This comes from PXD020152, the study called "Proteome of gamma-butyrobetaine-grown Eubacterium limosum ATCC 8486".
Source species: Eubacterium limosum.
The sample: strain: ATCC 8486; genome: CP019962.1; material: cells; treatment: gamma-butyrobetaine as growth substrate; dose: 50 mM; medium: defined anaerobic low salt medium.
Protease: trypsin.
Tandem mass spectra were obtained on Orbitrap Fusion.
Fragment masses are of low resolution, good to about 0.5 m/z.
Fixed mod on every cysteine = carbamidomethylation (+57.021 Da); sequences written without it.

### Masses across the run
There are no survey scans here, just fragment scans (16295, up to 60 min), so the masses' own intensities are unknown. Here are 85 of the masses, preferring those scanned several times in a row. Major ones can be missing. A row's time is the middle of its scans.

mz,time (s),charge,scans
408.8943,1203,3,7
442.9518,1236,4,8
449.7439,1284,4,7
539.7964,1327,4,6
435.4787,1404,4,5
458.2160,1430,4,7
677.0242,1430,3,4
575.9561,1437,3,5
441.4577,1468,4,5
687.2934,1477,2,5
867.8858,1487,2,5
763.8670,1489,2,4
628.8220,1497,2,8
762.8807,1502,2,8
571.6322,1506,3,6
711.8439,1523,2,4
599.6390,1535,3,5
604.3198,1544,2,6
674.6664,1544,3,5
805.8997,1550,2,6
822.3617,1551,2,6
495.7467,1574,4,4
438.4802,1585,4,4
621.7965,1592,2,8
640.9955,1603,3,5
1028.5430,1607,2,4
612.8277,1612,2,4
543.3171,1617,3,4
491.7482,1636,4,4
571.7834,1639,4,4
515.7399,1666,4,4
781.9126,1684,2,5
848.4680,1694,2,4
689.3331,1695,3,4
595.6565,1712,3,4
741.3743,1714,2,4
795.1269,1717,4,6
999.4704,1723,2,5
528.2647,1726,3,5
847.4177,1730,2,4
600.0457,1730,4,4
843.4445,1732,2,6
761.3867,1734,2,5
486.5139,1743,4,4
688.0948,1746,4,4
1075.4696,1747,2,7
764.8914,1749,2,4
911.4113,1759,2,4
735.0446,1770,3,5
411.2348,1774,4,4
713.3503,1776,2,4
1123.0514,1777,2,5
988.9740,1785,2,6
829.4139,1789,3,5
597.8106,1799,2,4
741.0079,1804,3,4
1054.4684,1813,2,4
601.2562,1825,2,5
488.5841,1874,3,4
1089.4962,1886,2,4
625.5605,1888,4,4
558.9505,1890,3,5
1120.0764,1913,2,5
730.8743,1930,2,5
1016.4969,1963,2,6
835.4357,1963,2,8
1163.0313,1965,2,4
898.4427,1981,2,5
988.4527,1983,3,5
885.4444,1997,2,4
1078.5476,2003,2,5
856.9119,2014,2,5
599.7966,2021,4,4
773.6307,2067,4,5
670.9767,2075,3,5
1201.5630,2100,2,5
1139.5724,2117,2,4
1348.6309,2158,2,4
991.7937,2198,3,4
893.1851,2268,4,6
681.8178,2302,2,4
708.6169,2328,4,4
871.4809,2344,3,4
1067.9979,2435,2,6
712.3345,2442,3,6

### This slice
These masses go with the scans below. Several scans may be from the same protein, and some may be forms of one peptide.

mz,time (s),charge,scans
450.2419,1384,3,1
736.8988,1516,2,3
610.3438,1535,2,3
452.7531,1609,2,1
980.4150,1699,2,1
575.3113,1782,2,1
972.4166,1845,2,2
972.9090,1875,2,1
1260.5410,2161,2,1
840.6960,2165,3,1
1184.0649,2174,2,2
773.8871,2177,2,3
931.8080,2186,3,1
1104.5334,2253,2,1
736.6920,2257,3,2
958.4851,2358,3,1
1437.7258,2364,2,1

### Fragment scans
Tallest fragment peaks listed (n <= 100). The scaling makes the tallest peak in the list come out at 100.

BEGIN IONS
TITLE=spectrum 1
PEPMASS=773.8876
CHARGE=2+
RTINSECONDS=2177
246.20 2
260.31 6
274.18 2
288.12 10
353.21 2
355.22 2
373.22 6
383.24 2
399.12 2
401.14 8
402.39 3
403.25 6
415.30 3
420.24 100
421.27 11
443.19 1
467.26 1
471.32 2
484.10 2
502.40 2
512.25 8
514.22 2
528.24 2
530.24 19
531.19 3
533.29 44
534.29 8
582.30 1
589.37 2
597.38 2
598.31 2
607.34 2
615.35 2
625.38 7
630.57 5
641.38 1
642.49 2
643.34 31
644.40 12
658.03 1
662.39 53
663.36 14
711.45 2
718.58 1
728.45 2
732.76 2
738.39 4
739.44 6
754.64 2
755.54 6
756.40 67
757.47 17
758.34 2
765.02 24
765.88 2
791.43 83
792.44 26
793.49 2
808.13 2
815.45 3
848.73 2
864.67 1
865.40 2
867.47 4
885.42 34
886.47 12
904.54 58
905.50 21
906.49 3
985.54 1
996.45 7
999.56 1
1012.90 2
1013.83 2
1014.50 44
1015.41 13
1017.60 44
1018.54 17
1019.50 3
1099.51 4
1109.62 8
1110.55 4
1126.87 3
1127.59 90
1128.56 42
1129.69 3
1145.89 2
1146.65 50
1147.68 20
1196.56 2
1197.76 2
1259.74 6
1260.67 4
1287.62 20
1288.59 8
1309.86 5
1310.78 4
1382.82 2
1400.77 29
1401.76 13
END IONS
Annotation: {"y2": 260.31, "y3": 420.24, "y4": 533.29, "y5": 662.39, "y6": 791.43, "y7": 904.54, "y8": 1017.60, "y9": 1146.65, "y10": 1259.74, "y10^2": 630.57, "b3": 288.12, "b4": 401.14, "b5": 530.24, "b6": 643.34, "b7": 756.40, "b8": 885.42, "b9": 1014.50, "b10": 1127.59, "b11": 1287.62, "b12": 1400.77, "y3-NH3": 403.25, "b5-H2O": 512.25, "b6-H2O": 625.38, "b7-H2O": 738.39, "b8-H2O": 867.47, "b9-H2O": 996.45, "b10-H2O": 1109.62, "a4": 373.22, "a7": 728.45, "prec-H2O^2": 765.02, "y3 M+1": 421.27, "b5 M+1": 531.19, "y4 M+1": 534.29, "y5 M+1": 663.36, "b7 M+1": 757.47, "y6 M+1": 792.44, "y7 M+1": 905.50, "b9 M+1": 1015.41, "y8 M+1": 1018.54, "b10-H2O M+1": 1110.55, "b10 M+1": 1128.56, "y9 M+1": 1147.68, "y10 M+1": 1260.67, "b11 M+1": 1288.59, "b12 M+1": 1401.76}
Call: DGDIELLEELCLK
Confidence in the match: firm, 99%
From: NADH-quinone oxidoreductase subunit NuoF (PTZ04_05915, A0ABT5ULK6)

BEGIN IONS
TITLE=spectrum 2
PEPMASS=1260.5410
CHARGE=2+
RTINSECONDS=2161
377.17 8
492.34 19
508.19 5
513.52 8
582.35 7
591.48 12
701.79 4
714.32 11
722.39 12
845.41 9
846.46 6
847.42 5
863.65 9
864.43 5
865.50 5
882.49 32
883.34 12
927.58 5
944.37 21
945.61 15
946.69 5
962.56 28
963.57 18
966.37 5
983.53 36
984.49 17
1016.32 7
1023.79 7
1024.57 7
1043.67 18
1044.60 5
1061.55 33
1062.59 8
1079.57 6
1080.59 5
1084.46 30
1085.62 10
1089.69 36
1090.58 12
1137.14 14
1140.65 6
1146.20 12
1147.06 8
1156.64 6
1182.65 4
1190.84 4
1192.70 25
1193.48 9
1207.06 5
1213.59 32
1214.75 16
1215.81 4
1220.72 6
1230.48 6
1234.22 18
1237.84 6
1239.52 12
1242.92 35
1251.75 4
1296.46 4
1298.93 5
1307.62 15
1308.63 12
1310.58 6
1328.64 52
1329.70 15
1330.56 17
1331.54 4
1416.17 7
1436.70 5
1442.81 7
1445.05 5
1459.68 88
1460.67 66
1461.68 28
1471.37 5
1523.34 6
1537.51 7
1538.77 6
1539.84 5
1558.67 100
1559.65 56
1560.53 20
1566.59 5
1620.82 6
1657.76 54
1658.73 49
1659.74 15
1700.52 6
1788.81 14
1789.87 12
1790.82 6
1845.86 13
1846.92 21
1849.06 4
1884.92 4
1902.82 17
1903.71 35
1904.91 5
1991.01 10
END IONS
Annotation: {"y3": 377.17, "y4": 492.34, "y5": 591.48, "y6": 722.39, "y7": 882.49, "y8": 983.53, "y9": 1084.46, "y10": 1213.59, "y11": 1328.64, "y12": 1459.68, "y13": 1558.67, "y14": 1657.76, "y15": 1788.81, "y16": 1845.86, "y17": 1902.82, "y20^2": 1089.69, "y21^2": 1146.20, "b10": 863.65, "b11": 962.56, "b12": 1061.55, "b13": 1192.70, "b14": 1307.62, "b15": 1436.70, "y11-H2O": 1310.58, "y17-H2O": 1884.92, "y21-H2O^2": 1137.14, "b9-H2O": 714.32, "b10-H2O": 845.41, "b12-H2O": 1043.67, "b17-H2O": 1620.82, "prec-H2O^2": 1251.75, "y7 M+1": 883.34, "b11 M+1": 963.57, "y8 M+1": 984.49, "b12 M+1": 1062.59, "y9 M+1": 1085.62, "y10 M+1": 1214.75, "b14 M+1": 1308.63, "y11 M+1": 1329.70, "y12 M+1": 1460.67, "y13 M+1": 1559.65, "y14 M+1": 1658.73, "y15 M+1": 1789.87}
Call: TGAIMGSGGMVVMDETTCMVDMAR
Confidence in the match: firm, 99%
From: NADH-quinone oxidoreductase subunit NuoF (PTZ04_05915, A0ABT5ULK6)

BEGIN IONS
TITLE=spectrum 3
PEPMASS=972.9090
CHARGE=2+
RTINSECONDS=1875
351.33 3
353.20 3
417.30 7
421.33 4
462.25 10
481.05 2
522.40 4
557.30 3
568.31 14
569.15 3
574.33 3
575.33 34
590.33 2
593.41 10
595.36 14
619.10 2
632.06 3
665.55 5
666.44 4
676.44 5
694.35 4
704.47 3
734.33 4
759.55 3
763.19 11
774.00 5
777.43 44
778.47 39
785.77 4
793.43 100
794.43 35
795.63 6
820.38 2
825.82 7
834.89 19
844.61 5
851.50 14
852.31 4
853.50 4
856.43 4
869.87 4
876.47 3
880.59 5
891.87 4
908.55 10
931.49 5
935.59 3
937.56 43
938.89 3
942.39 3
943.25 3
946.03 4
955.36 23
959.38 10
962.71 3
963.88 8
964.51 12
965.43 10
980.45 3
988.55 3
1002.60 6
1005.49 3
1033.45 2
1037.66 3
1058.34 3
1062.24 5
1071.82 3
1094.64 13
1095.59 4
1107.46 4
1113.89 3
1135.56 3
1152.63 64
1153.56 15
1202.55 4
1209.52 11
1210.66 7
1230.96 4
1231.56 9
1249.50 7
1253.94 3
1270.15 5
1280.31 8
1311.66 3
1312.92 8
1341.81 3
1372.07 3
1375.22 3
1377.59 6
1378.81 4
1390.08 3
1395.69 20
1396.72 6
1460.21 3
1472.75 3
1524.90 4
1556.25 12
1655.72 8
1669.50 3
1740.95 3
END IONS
Annotation: {"y3": 421.33, "y4": 568.31, "y7": 793.43, "y8": 908.55, "y10": 1094.64, "y11": 1209.52, "y13": 1395.69, "y15^2": 834.89, "b5": 665.55, "b7": 851.50, "b8": 980.45, "b9": 1037.66, "b10": 1152.63, "b11": 1249.50, "b14": 1524.90, "b15": 1655.72, "b10-NH3": 1135.56, "b11-H2O": 1231.56, "a4": 522.40, "y4 M+1": 569.15, "y7 M+1": 794.43, "b7 M+1": 852.31, "y10 M+1": 1095.59, "b10 M+1": 1153.56, "y11 M+1": 1210.66, "y13 M+1": 1396.72}
Call: YLICN[Deamidated]ADEGDPGAFMDR
Confidence in the match: firm, 99%
From: NADH-quinone oxidoreductase subunit NuoF (PTZ04_05915, A0ABT5ULK6)

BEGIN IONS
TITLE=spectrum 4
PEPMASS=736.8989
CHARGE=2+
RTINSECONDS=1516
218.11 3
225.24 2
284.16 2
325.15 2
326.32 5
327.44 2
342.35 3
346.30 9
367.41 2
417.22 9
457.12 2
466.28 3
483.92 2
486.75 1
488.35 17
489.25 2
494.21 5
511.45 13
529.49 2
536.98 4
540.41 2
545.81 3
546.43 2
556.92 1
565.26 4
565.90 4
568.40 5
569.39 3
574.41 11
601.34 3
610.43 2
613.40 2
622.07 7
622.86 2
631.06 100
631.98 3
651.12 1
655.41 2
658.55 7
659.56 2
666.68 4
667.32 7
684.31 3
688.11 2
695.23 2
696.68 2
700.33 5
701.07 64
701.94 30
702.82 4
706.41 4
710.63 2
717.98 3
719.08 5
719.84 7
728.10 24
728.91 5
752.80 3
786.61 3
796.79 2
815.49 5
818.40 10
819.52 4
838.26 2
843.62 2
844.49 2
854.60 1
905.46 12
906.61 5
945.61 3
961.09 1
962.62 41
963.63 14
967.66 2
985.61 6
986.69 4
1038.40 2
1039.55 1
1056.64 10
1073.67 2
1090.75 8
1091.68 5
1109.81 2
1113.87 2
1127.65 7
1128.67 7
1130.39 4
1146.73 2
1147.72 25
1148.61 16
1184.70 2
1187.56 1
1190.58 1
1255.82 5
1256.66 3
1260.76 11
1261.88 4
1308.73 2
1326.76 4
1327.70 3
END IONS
Annotation: {"y2": 218.11, "y4": 346.30, "y5": 417.22, "y6": 488.35, "y7": 601.34, "y8": 658.55, "y9": 818.40, "y10": 905.46, "y11": 962.62, "y12": 1090.75, "y13": 1147.72, "y13^2": 574.41, "y14": 1260.76, "y14^2": 631.06, "b3": 326.32, "b5": 511.45, "b6": 568.40, "b7": 655.41, "b8": 815.49, "b10": 985.61, "b11": 1056.64, "b12": 1127.65, "b14": 1255.82, "b15": 1326.76, "y11-NH3": 945.61, "y12-NH3": 1073.67, "b10-H2O": 967.66, "prec-H2O^2": 728.10, "y6 M+1": 489.25, "y8 M+1": 659.56, "y9 M+1": 819.52, "y10 M+1": 906.61, "y11 M+1": 963.63, "b10 M+1": 986.69, "y12 M+1": 1091.68, "y13 M+1": 1148.61, "b14 M+1": 1256.66, "y14 M+1": 1261.88, "b15 M+1": 1327.70}
Call: VIIGQGSCGIAAGAAK
Confidence in the match: firm, 99%
From: NADH-quinone oxidoreductase subunit NuoF (PTZ04_05915, A0ABT5ULK6)

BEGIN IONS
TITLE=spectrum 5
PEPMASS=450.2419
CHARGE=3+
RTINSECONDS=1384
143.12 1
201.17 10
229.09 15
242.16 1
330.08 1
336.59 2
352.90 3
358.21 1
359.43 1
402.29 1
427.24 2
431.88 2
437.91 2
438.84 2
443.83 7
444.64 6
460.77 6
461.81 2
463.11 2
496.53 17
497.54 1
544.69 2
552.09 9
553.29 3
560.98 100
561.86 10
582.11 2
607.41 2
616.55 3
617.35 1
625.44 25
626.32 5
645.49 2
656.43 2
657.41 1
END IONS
Annotation: {"y6": 645.49, "y8^2": 460.77, "y9^2": 496.53, "y10^2": 560.98, "y11^2": 625.44, "b2": 229.09, "b6^2": 352.90, "y10-H2O^2": 552.09, "y11-H2O^2": 616.55, "a2 or y2-NH3": 201.17}
Call: VEEAFKDQIAAK
Confidence in the match: firm, 99%
From: NADH-quinone oxidoreductase subunit NuoF (PTZ04_05915, A0ABT5ULK6)

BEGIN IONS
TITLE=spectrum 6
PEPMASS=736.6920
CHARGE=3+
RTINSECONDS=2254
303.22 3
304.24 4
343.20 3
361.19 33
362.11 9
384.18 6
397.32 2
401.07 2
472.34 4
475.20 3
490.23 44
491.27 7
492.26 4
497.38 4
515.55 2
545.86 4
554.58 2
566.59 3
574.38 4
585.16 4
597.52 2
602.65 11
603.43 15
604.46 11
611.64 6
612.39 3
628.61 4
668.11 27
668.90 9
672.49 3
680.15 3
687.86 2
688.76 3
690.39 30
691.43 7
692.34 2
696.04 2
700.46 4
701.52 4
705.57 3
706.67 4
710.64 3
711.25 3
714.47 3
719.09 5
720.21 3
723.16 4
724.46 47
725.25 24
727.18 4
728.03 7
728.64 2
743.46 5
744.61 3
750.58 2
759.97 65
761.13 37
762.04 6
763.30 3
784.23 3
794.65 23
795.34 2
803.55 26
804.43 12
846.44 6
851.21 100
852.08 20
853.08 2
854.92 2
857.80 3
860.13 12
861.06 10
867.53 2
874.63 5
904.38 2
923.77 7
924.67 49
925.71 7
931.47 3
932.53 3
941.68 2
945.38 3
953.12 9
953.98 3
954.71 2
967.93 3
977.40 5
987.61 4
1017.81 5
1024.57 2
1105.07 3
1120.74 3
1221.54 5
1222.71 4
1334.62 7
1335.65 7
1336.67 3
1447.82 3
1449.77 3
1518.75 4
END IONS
Annotation: {"y2": 304.24, "y3": 361.19, "y4": 490.23, "y5": 603.43, "y6": 690.39, "y9": 987.61, "y16^2": 867.53, "b6": 475.20, "b7": 574.38, "b13": 1221.54, "b14": 1334.62, "b14^2": 668.11, "b15": 1447.82, "b15^2": 724.46, "b16": 1518.75, "b16^2": 759.97, "b17^2": 803.55, "b18^2": 860.13, "b19^2": 924.67, "b20^2": 953.12, "y3-H2O": 343.20, "b17-H2O^2": 794.65, "b18-H2O^2": 851.21, "b13-H2O^2 or b13-NH3^2": 602.65, "y3 M+1": 362.11, "y4 M+1": 491.27, "y6 M+1": 691.43, "b13 M+1": 1222.71, "b14 M+1": 1335.65}
Call: AGAGAFVCGEETALIASLEGER
Confidence in the match: good, 90%
From: NADH-quinone oxidoreductase subunit NuoF (PTZ04_05915, A0ABT5ULK6)

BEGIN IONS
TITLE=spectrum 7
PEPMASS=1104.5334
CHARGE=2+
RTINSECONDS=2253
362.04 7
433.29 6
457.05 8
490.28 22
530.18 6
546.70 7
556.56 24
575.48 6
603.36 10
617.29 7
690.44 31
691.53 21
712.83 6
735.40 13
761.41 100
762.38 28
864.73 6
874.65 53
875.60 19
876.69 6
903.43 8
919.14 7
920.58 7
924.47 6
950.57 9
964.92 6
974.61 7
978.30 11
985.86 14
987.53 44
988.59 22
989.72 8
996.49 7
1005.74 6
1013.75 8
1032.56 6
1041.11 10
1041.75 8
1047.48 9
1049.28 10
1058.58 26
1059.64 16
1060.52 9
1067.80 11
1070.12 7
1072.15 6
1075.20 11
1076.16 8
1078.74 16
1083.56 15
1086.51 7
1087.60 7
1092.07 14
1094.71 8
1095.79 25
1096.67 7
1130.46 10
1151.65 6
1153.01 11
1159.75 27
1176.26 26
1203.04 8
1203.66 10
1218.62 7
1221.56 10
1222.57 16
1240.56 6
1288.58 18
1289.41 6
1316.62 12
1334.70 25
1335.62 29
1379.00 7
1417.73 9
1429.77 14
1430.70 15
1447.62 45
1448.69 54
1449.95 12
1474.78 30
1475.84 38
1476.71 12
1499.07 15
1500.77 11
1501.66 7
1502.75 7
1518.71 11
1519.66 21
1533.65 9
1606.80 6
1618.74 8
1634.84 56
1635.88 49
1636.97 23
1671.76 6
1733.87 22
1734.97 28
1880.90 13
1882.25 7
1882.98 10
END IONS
Same neutral mass as scan 6, at another charge and at about the same time. The peaks in common include that scan's b13, b14, b15, b16, y4, y5, y6 and y9.
Annotation: {"y4": 490.28, "y5": 603.36, "y6": 690.44, "y7": 761.41, "y8": 874.65, "y9": 987.53, "y10": 1058.58, "y11": 1159.75, "y12": 1288.58, "y13": 1417.73, "y14": 1474.78, "y15": 1634.84, "y16": 1733.87, "y17": 1880.90, "b10": 920.58, "b11": 1049.28, "b13": 1221.56, "b14": 1334.70, "b15": 1447.62, "b16": 1518.71, "b13-H2O": 1203.66, "b14-H2O": 1316.62, "b15-H2O": 1429.77, "b16-H2O": 1500.77, "prec-H2O^2": 1095.79, "y7 M+1": 762.38, "y8 M+1": 875.60, "y9 M+1": 988.59, "y10 M+1": 1059.64, "y12 M+1": 1289.41, "b16-H2O M+1": 1501.66, "y15 M+1": 1635.88, "y16 M+1": 1734.97}
Call: AGAGAFVCGEETALIASLEGER
Confidence in the match: firm, 99%
From: NADH-quinone oxidoreductase subunit NuoF (PTZ04_05915, A0ABT5ULK6)

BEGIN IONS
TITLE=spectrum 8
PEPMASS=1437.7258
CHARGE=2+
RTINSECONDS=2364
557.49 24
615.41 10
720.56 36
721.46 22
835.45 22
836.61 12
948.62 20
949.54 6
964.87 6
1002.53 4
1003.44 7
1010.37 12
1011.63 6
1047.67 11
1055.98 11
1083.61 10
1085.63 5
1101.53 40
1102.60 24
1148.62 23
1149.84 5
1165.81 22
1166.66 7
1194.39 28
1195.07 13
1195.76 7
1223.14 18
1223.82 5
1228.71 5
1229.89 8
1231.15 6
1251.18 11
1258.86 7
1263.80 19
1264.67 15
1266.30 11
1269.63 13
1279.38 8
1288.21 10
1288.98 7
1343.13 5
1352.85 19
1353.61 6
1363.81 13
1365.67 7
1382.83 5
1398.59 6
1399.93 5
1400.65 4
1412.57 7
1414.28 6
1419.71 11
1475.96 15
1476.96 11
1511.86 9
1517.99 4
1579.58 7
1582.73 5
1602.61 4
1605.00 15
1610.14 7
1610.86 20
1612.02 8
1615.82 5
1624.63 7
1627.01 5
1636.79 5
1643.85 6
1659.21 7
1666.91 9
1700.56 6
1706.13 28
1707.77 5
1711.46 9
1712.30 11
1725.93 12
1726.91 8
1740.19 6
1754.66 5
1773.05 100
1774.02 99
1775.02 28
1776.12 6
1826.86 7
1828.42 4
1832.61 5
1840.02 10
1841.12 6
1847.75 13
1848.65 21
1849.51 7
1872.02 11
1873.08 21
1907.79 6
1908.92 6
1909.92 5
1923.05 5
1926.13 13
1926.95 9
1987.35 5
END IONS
Annotation: {"y5": 557.49, "y6": 720.56, "y7": 835.45, "y8": 948.62, "y9": 1047.67, "y10": 1148.62, "y11": 1263.80, "y13": 1475.96, "y14": 1605.00, "y16": 1773.05, "y17": 1872.02, "y22^2": 1165.81, "y23^2": 1194.39, "y25^2": 1288.21, "b11": 1002.53, "b12": 1101.53, "b14": 1269.63, "b15": 1398.59, "b16": 1511.86, "b17": 1610.86, "b18": 1725.93, "b19": 1826.86, "b20": 1926.13, "b12-H2O": 1083.61, "b18-H2O": 1707.77, "y6 M+1": 721.46, "y7 M+1": 836.61, "y8 M+1": 949.54, "b12 M+1": 1102.60, "y11 M+1": 1264.67, "y13 M+1": 1476.96, "b17 M+1": 1612.02, "b18 M+1": 1726.91, "y16 M+1": 1774.02, "b20 M+1": 1926.95}
Call: AVQMGGPSGGCVPAELVDTVIDYPSIIK at M+1
Confidence in the match: firm, 99%
From: NADH-quinone oxidoreductase subunit NuoF (PTZ04_05915, A0ABT5ULK6)

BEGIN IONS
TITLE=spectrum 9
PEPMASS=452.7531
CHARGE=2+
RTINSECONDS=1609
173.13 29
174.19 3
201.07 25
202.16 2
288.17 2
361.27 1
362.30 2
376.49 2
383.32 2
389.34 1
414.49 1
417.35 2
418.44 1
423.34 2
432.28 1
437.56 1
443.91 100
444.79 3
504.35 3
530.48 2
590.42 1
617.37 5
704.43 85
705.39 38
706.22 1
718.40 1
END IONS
Annotation: {"y4": 504.35, "y5": 617.37, "y6": 704.43, "b2": 201.07, "b3": 288.17, "b4-H2O": 383.32, "a2": 173.13, "prec-H2O^2": 443.91, "y6 M+1": 705.39}
Call: SLSIDLEK
Confidence in the match: firm, 98%
From: NADH-quinone oxidoreductase subunit NuoF (PTZ04_05915, A0ABT5ULK6)

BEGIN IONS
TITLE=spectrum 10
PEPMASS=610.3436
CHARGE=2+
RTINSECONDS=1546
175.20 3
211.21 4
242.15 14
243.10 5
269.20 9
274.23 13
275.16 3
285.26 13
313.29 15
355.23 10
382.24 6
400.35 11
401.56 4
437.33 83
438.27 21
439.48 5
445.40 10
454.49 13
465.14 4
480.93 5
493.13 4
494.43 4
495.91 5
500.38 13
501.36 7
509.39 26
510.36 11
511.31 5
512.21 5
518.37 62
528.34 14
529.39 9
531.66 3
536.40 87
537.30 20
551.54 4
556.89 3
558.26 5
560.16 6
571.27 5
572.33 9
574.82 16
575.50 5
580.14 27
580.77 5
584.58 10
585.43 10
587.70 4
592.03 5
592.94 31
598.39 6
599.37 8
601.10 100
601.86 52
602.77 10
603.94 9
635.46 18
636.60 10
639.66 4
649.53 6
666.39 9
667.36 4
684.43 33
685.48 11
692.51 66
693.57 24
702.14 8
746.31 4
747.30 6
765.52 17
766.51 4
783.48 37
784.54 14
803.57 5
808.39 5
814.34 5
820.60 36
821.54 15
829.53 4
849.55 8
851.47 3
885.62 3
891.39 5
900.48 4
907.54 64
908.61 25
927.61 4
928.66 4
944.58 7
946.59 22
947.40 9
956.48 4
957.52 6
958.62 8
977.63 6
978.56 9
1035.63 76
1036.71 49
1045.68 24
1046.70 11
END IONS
Annotation: {"y1": 175.20, "y2": 274.23, "y3": 437.33, "y4": 536.40, "y5": 635.46, "y6": 692.51, "y7": 820.60, "y8": 907.54, "y8^2": 454.49, "y9": 978.56, "y10": 1035.63, "y11^2": 574.82, "b3": 242.15, "b4": 313.29, "b5": 400.35, "b6": 528.34, "b8": 684.43, "b9": 783.48, "b10": 946.59, "b11": 1045.68, "y7-NH3": 803.57, "b5-H2O": 382.24, "b8-H2O": 666.39, "b9-H2O": 765.52, "b10-H2O": 928.66, "a4": 285.26, "a6": 500.38, "y4-H2O or y10^2": 518.37, "prec-H2O^2": 601.10, "y3 M+1": 438.27, "y4 M+1": 537.30, "y5 M+1": 636.60, "b8 M+1": 685.48, "y6 M+1": 693.57, "b9 M+1": 784.54, "y7 M+1": 821.54, "y8 M+1": 908.61, "b10 M+1": 947.40, "y10 M+1": 1036.71, "b11 M+1": 1046.70}
Call: AIGASQGVVYVR
Confidence in the match: firm, 99%
From: NADH-quinone oxidoreductase subunit NuoF (PTZ04_05915, A0ABT5ULK6)

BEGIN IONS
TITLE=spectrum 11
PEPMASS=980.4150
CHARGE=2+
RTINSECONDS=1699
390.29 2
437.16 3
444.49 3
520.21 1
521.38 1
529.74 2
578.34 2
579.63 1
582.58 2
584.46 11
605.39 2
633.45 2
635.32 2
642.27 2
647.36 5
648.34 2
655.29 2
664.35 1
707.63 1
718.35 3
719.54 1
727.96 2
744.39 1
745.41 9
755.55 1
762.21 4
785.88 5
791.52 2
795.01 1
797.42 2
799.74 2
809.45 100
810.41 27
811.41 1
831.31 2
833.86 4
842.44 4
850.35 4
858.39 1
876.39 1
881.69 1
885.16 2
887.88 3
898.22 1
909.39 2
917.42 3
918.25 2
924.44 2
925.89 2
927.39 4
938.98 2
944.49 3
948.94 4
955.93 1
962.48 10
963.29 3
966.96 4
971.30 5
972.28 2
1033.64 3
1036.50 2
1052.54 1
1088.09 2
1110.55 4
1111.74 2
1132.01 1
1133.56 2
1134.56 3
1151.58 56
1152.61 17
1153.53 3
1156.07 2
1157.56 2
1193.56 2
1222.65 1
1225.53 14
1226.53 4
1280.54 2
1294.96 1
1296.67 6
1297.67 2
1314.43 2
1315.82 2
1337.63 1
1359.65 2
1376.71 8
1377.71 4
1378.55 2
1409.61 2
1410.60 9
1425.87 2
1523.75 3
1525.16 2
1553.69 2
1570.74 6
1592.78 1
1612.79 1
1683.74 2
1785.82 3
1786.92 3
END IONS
Annotation: {"y3": 437.16, "y4": 584.46, "y7": 809.45, "y10": 1110.55, "y11": 1225.53, "y12": 1296.67, "y13": 1410.60, "y14": 1570.74, "y14^2": 785.88, "y15^2": 842.44, "b7": 850.35, "b9": 1036.50, "b10": 1151.58, "b13": 1376.71, "b14": 1523.75, "b16": 1785.82, "b5-NH3": 647.36, "b6-NH3": 718.35, "b8-NH3": 962.48, "b10-H2O": 1133.56, "b10-NH3": 1134.56, "b5-NH3 M+1": 648.34, "b6-NH3 M+1": 719.54, "y7 M+1": 810.41, "b8-NH3 M+1": 963.29, "y10 M+1": 1111.74, "b10 M+1": 1152.61, "y11 M+1": 1226.53, "y12 M+1": 1297.67, "b13 M+1": 1377.71, "b16 M+1": 1786.92}
Call: YLICNADEGDPGAFM[Oxidation]DR
Confidence in the match: firm, 99%
From: NADH-quinone oxidoreductase subunit NuoF (PTZ04_05915, A0ABT5ULK6)

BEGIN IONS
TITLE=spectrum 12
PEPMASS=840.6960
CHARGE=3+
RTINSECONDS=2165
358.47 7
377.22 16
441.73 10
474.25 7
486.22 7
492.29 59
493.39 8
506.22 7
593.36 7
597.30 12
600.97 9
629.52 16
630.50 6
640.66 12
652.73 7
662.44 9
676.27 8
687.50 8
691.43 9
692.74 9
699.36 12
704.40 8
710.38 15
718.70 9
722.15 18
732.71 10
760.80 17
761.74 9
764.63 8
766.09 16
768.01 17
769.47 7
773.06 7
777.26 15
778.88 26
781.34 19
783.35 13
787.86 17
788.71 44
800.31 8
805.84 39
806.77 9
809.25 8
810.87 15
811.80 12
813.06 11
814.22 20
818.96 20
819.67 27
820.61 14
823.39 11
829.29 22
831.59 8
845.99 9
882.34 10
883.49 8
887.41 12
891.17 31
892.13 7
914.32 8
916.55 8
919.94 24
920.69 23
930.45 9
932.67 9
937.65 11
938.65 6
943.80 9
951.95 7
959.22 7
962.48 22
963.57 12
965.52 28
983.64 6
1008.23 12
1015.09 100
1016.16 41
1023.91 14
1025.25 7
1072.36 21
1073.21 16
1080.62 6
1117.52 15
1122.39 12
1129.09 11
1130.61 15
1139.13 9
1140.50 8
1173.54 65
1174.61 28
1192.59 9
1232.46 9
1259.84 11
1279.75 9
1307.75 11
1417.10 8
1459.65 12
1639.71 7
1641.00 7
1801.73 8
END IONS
Same neutral mass as scan 2, at another charge and at about the same time. The peaks in common include that scan's b11, b13, b14, y3, y4, y7, y8 and y12.
Annotation: {"y3": 377.22, "y4": 492.29, "y7": 882.34, "y7^2": 441.73, "y8": 983.64, "y12": 1459.65, "y14^2": 829.29, "y17^2": 951.95, "y19^2": 1023.91, "b11": 962.48, "b13": 1192.59, "b14": 1307.75, "b15^2": 718.70, "b16^2": 769.47, "b20^2": 1015.09, "b21^2": 1072.36, "b23^2": 1173.54, "y14-H2O": 1639.71, "y16-H2O^2": 914.32, "y20-H2O^2": 1080.62, "b17-H2O^2": 810.87, "b18-H2O^2": 891.17, "b22-H2O^2": 1129.09, "b19^2 or y8-H2O": 965.52, "y4 M+1": 493.39, "b11 M+1": 963.57}
Call: TGAIMGSGGMVVMDETTCMVDMAR
Confidence in the match: firm, 99%
From: NADH-quinone oxidoreductase subunit NuoF (PTZ04_05915, A0ABT5ULK6)

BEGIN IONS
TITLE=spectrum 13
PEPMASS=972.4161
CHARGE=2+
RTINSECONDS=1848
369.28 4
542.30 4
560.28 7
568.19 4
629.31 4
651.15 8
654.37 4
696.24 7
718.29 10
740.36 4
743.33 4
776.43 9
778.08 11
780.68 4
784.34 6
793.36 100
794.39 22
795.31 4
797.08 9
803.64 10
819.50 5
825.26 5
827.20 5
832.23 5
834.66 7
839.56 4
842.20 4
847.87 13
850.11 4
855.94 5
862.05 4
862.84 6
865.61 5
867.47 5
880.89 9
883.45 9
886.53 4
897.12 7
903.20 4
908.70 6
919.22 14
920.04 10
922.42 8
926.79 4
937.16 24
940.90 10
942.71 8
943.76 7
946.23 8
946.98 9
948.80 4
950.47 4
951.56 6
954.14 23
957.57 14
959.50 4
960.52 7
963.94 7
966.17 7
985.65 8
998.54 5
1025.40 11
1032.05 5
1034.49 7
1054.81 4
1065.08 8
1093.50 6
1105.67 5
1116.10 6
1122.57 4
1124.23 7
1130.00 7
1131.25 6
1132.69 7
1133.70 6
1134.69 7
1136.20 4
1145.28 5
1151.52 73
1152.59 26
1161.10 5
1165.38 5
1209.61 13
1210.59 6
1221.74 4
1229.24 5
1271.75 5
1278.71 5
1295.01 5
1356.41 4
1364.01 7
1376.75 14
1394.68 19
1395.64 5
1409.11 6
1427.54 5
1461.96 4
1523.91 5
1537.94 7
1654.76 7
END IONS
Against scan 11, this peptide measures about 16.00 Da lighter. Recurring here: that scan's b10 and b13. Shifted by that mass, divided by the ion's charge: that scan's y7 to 793.36, y11 to 1209.61, y13 to 1394.68, y14^2 to 778.08.
Annotation: {"y7": 793.36, "y11": 1209.61, "y13": 1394.68, "y14^2": 778.08, "b10": 1151.52, "b13": 1376.75, "b15": 1654.76, "y7-NH3": 776.43, "b6-NH3": 718.29, "a8": 951.56, "y7 M+1": 794.39, "b10 M+1": 1152.59, "y11 M+1": 1210.59, "y13 M+1": 1395.64}
Call: YLICNADEGDPGAFMDR
Confidence in the match: firm, 99%
From: NADH-quinone oxidoreductase subunit NuoF (PTZ04_05915, A0ABT5ULK6)

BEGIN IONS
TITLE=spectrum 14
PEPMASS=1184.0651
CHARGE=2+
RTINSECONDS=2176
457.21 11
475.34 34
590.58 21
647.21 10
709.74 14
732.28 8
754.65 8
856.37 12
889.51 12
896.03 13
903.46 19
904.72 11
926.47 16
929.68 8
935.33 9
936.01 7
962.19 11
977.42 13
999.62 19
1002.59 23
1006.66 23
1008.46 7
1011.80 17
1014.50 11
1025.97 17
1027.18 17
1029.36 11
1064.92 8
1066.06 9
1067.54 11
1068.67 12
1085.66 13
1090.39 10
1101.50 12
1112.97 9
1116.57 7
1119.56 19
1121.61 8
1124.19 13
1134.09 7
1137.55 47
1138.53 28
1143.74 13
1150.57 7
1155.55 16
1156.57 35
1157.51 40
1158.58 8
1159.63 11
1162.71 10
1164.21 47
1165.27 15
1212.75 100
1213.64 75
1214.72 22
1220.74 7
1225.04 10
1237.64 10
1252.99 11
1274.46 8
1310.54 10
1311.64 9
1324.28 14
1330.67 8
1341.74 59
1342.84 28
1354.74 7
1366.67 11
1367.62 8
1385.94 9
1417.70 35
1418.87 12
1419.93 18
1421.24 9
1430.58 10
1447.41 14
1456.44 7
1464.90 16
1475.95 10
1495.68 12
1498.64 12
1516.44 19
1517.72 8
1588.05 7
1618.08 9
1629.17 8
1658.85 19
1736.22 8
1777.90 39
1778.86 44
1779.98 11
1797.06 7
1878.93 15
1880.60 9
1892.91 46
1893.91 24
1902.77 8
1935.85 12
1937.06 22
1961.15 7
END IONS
Annotation: {"y5": 475.34, "y9": 903.46, "y10": 1002.59, "y12": 1212.75, "y13": 1341.74, "y16": 1777.90, "y16^2": 889.51, "y17": 1878.93, "y18": 1935.85, "b10": 1155.55, "b17": 1892.91, "b7-H2O": 732.28, "b9-H2O": 1008.46, "b10-H2O": 1137.55, "b10-H2O M+1": 1138.53, "y12 M+1": 1213.64, "y13 M+1": 1342.84, "y16 M+1": 1778.86, "b17 M+1": 1893.91}
Call: TGCIGTCYLEPIVDVVDPSGSK
Confidence in the match: firm, 99%
From: NADH-quinone oxidoreductase subunit NuoF (PTZ04_05915, A0ABT5ULK6)

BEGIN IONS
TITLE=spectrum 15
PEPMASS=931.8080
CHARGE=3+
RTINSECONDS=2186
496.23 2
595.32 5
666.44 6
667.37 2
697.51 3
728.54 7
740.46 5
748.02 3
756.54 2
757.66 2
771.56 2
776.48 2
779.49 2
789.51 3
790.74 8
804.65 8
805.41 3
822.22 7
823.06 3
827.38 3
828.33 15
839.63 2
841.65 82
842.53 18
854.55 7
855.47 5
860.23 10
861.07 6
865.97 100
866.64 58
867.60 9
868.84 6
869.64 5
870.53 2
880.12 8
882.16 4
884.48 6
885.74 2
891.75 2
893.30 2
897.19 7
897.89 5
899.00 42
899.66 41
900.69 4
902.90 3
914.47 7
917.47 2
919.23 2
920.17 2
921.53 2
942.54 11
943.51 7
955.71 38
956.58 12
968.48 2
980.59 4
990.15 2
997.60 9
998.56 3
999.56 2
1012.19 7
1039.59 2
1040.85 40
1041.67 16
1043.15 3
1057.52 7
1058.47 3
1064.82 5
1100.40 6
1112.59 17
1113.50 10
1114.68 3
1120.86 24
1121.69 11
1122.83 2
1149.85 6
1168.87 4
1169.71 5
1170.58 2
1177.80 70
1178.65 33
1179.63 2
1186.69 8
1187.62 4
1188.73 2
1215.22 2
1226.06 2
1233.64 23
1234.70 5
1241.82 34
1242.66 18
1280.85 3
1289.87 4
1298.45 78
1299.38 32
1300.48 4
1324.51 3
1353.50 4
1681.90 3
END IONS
Annotation: {"y4": 496.23, "y5": 595.32, "y6": 666.44, "y7": 779.49, "y8": 942.54, "y9": 1057.52, "y10": 1186.69, "y12^2": 728.54, "y14": 1681.90, "y14^2": 841.65, "y16^2": 955.71, "y17^2": 1012.19, "y18^2": 1040.85, "y19^2": 1120.86, "y20^2": 1177.80, "y21^2": 1241.82, "y21^3": 828.33, "y22^2": 1298.45, "y22^3": 865.97, "b7": 771.56, "b8": 884.48, "b9": 997.60, "b10": 1112.59, "b13^2": 748.02, "b14^2": 804.65, "b20^2": 1149.85, "b9-NH3": 980.59, "b22-H2O^2": 1233.64, "y15^2 or y23^3": 899.00, "y6 M+1": 667.37, "y8 M+1": 943.51, "b9 M+1": 998.56, "y9 M+1": 1058.47, "b10 M+1": 1113.50, "y10 M+1": 1187.62}
Call: VVLQNCGIIDPERIEDYLAVEGYK
Confidence in the match: firm, 99%
From: NADH-quinone oxidoreductase subunit NuoF (PTZ04_05915, A0ABT5ULK6)

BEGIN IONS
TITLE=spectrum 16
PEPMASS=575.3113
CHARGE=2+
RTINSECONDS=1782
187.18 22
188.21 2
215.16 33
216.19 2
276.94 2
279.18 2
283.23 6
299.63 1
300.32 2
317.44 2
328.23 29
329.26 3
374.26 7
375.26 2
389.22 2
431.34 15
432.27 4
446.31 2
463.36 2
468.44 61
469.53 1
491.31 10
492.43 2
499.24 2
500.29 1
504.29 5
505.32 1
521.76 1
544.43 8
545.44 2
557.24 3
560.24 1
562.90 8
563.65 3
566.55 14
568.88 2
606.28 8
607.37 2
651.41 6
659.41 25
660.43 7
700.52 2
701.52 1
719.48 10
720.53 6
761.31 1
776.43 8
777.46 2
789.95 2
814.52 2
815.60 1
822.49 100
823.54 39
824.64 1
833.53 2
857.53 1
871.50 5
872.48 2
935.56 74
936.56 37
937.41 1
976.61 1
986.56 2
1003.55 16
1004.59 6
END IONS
Annotation: {"y3": 317.44, "y4": 374.26, "y5": 431.34, "y6": 544.43, "y7": 659.41, "y8": 822.49, "y9": 935.56, "y9^2": 468.44, "b2": 215.16, "b3": 328.23, "b4": 491.31, "b5": 606.28, "b6": 719.48, "b7": 776.43, "b10": 1003.55, "b10-NH3": 986.56, "a2": 187.18, "prec-H2O^2": 566.55, "y4 M+1": 375.26, "y5 M+1": 432.27, "b4 M+1": 492.43, "y6 M+1": 545.44, "b5 M+1": 607.37, "y7 M+1": 660.43, "b6 M+1": 720.53, "b7 M+1": 777.46, "y8 M+1": 823.54, "y9 M+1": 936.56, "b10 M+1": 1004.59}
Call: DVIYDIGGGIK
Confidence in the match: firm, 99%
From: NADH-quinone oxidoreductase subunit NuoF (PTZ04_05915, A0ABT5ULK6)

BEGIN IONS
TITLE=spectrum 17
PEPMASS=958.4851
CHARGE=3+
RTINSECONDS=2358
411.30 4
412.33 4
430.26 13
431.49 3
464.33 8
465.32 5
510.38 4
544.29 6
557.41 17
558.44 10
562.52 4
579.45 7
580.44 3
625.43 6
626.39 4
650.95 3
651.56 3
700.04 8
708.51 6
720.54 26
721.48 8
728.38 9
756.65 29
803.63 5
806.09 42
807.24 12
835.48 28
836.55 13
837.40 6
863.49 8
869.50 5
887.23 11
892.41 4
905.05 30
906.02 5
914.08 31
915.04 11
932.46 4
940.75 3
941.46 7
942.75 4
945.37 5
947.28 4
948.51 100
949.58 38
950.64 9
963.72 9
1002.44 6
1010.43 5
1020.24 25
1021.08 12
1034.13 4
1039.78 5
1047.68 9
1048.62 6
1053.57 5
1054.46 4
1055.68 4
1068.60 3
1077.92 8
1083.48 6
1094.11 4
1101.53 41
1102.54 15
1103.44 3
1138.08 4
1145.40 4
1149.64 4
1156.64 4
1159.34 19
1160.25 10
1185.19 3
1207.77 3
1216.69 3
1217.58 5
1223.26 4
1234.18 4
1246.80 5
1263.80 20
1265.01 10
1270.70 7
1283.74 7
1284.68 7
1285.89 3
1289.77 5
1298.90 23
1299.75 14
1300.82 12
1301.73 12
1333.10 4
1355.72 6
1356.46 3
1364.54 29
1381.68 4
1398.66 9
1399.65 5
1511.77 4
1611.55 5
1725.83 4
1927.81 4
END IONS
Annotation: {"y5": 557.41, "y6": 720.54, "y7": 835.48, "y8": 948.51, "y9": 1047.68, "y11": 1263.80, "y16^2": 887.23, "b4": 430.26, "b6": 544.29, "b8": 728.38, "b11": 1002.44, "b12": 1101.53, "b15": 1398.66, "b15^2": 700.04, "b16": 1511.77, "b16^2": 756.65, "b17^2": 806.09, "b18": 1725.83, "b18^2": 863.49, "b19^2": 914.08, "b20^2": 963.72, "b21^2": 1020.24, "b22^2": 1077.92, "b23^2": 1159.34, "b24^2": 1207.77, "b27^2": 1364.54, "y23-H2O^2": 1185.19, "b4-H2O": 412.33, "b12-H2O": 1083.48, "b19-H2O^2": 905.05, "b22-H2O^2": 1068.60, "b26-H2O^2": 1298.90, "y6 M+1": 721.48, "y7 M+1": 836.55, "y8 M+1": 949.58, "y9 M+1": 1048.62, "b12 M+1": 1102.54, "b15 M+1": 1399.65}
Call: AVQMGGPSGGCVPAELVDTVIDYPSIIK
Confidence in the match: firm, 99%
From: NADH-quinone oxidoreductase subunit NuoF (PTZ04_05915, A0ABT5ULK6)

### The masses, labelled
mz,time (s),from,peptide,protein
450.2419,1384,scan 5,VEEAFKDQIAAK,NADH-quinone oxidoreductase subunit NuoF (A0ABT5ULK6)
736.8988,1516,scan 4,VIIGQGSCGIAAGAAK,NADH-quinone oxidoreductase subunit NuoF (A0ABT5ULK6)
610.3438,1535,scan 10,AIGASQGVVYVR,NADH-quinone oxidoreductase subunit NuoF (A0ABT5ULK6)
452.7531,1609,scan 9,SLSIDLEK,NADH-quinone oxidoreductase subunit NuoF (A0ABT5ULK6)
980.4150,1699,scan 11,YLICNADEGDPGAFM[Oxidation]DR,NADH-quinone oxidoreductase subunit NuoF (A0ABT5ULK6)
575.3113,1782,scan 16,DVIYDIGGGIK,NADH-quinone oxidoreductase subunit NuoF (A0ABT5ULK6)
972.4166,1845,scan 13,YLICNADEGDPGAFMDR,NADH-quinone oxidoreductase subunit NuoF (A0ABT5ULK6)
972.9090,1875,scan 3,YLICN[Deamidated]ADEGDPGAFMDR,NADH-quinone oxidoreductase subunit NuoF (A0ABT5ULK6)
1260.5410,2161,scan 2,TGAIMGSGGMVVMDETTCMVDMAR,NADH-quinone oxidoreductase subunit NuoF (A0ABT5ULK6)
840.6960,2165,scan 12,TGAIMGSGGMVVMDETTCMVDMAR,NADH-quinone oxidoreductase subunit NuoF (A0ABT5ULK6)
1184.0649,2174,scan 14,TGCIGTCYLEPIVDVVDPSGSK,NADH-quinone oxidoreductase subunit NuoF (A0ABT5ULK6)
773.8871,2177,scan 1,DGDIELLEELCLK,NADH-quinone oxidoreductase subunit NuoF (A0ABT5ULK6)
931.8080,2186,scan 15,VVLQNCGIIDPERIEDYLAVEGYK,NADH-quinone oxidoreductase subunit NuoF (A0ABT5ULK6)
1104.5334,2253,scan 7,AGAGAFVCGEETALIASLEGER,NADH-quinone oxidoreductase subunit NuoF (A0ABT5ULK6)
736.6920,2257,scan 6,AGAGAFVCGEETALIASLEGER,NADH-quinone oxidoreductase subunit NuoF (A0ABT5ULK6)
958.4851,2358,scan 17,AVQMGGPSGGCVPAELVDTVIDYPSIIK,NADH-quinone oxidoreductase subunit NuoF (A0ABT5ULK6)
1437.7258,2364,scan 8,AVQMGGPSGGCVPAELVDTVIDYPSIIK at M+1,NADH-quinone oxidoreductase subunit NuoF (A0ABT5ULK6)

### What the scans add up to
- Scans 1, 2, 3, 4, 5, 6, 7, 8, 9, 10, 11, 12, 13, 14, 15, 16 and 17: 12 peptides of NADH-quinone oxidoreductase subunit NuoF (PTZ04_05915, A0ABT5ULK6). These scans cover residues 6-63, 107-130, 179-195, 215-226, 266-287, 365-375, 382-433 and 471-483 of its 586 residues.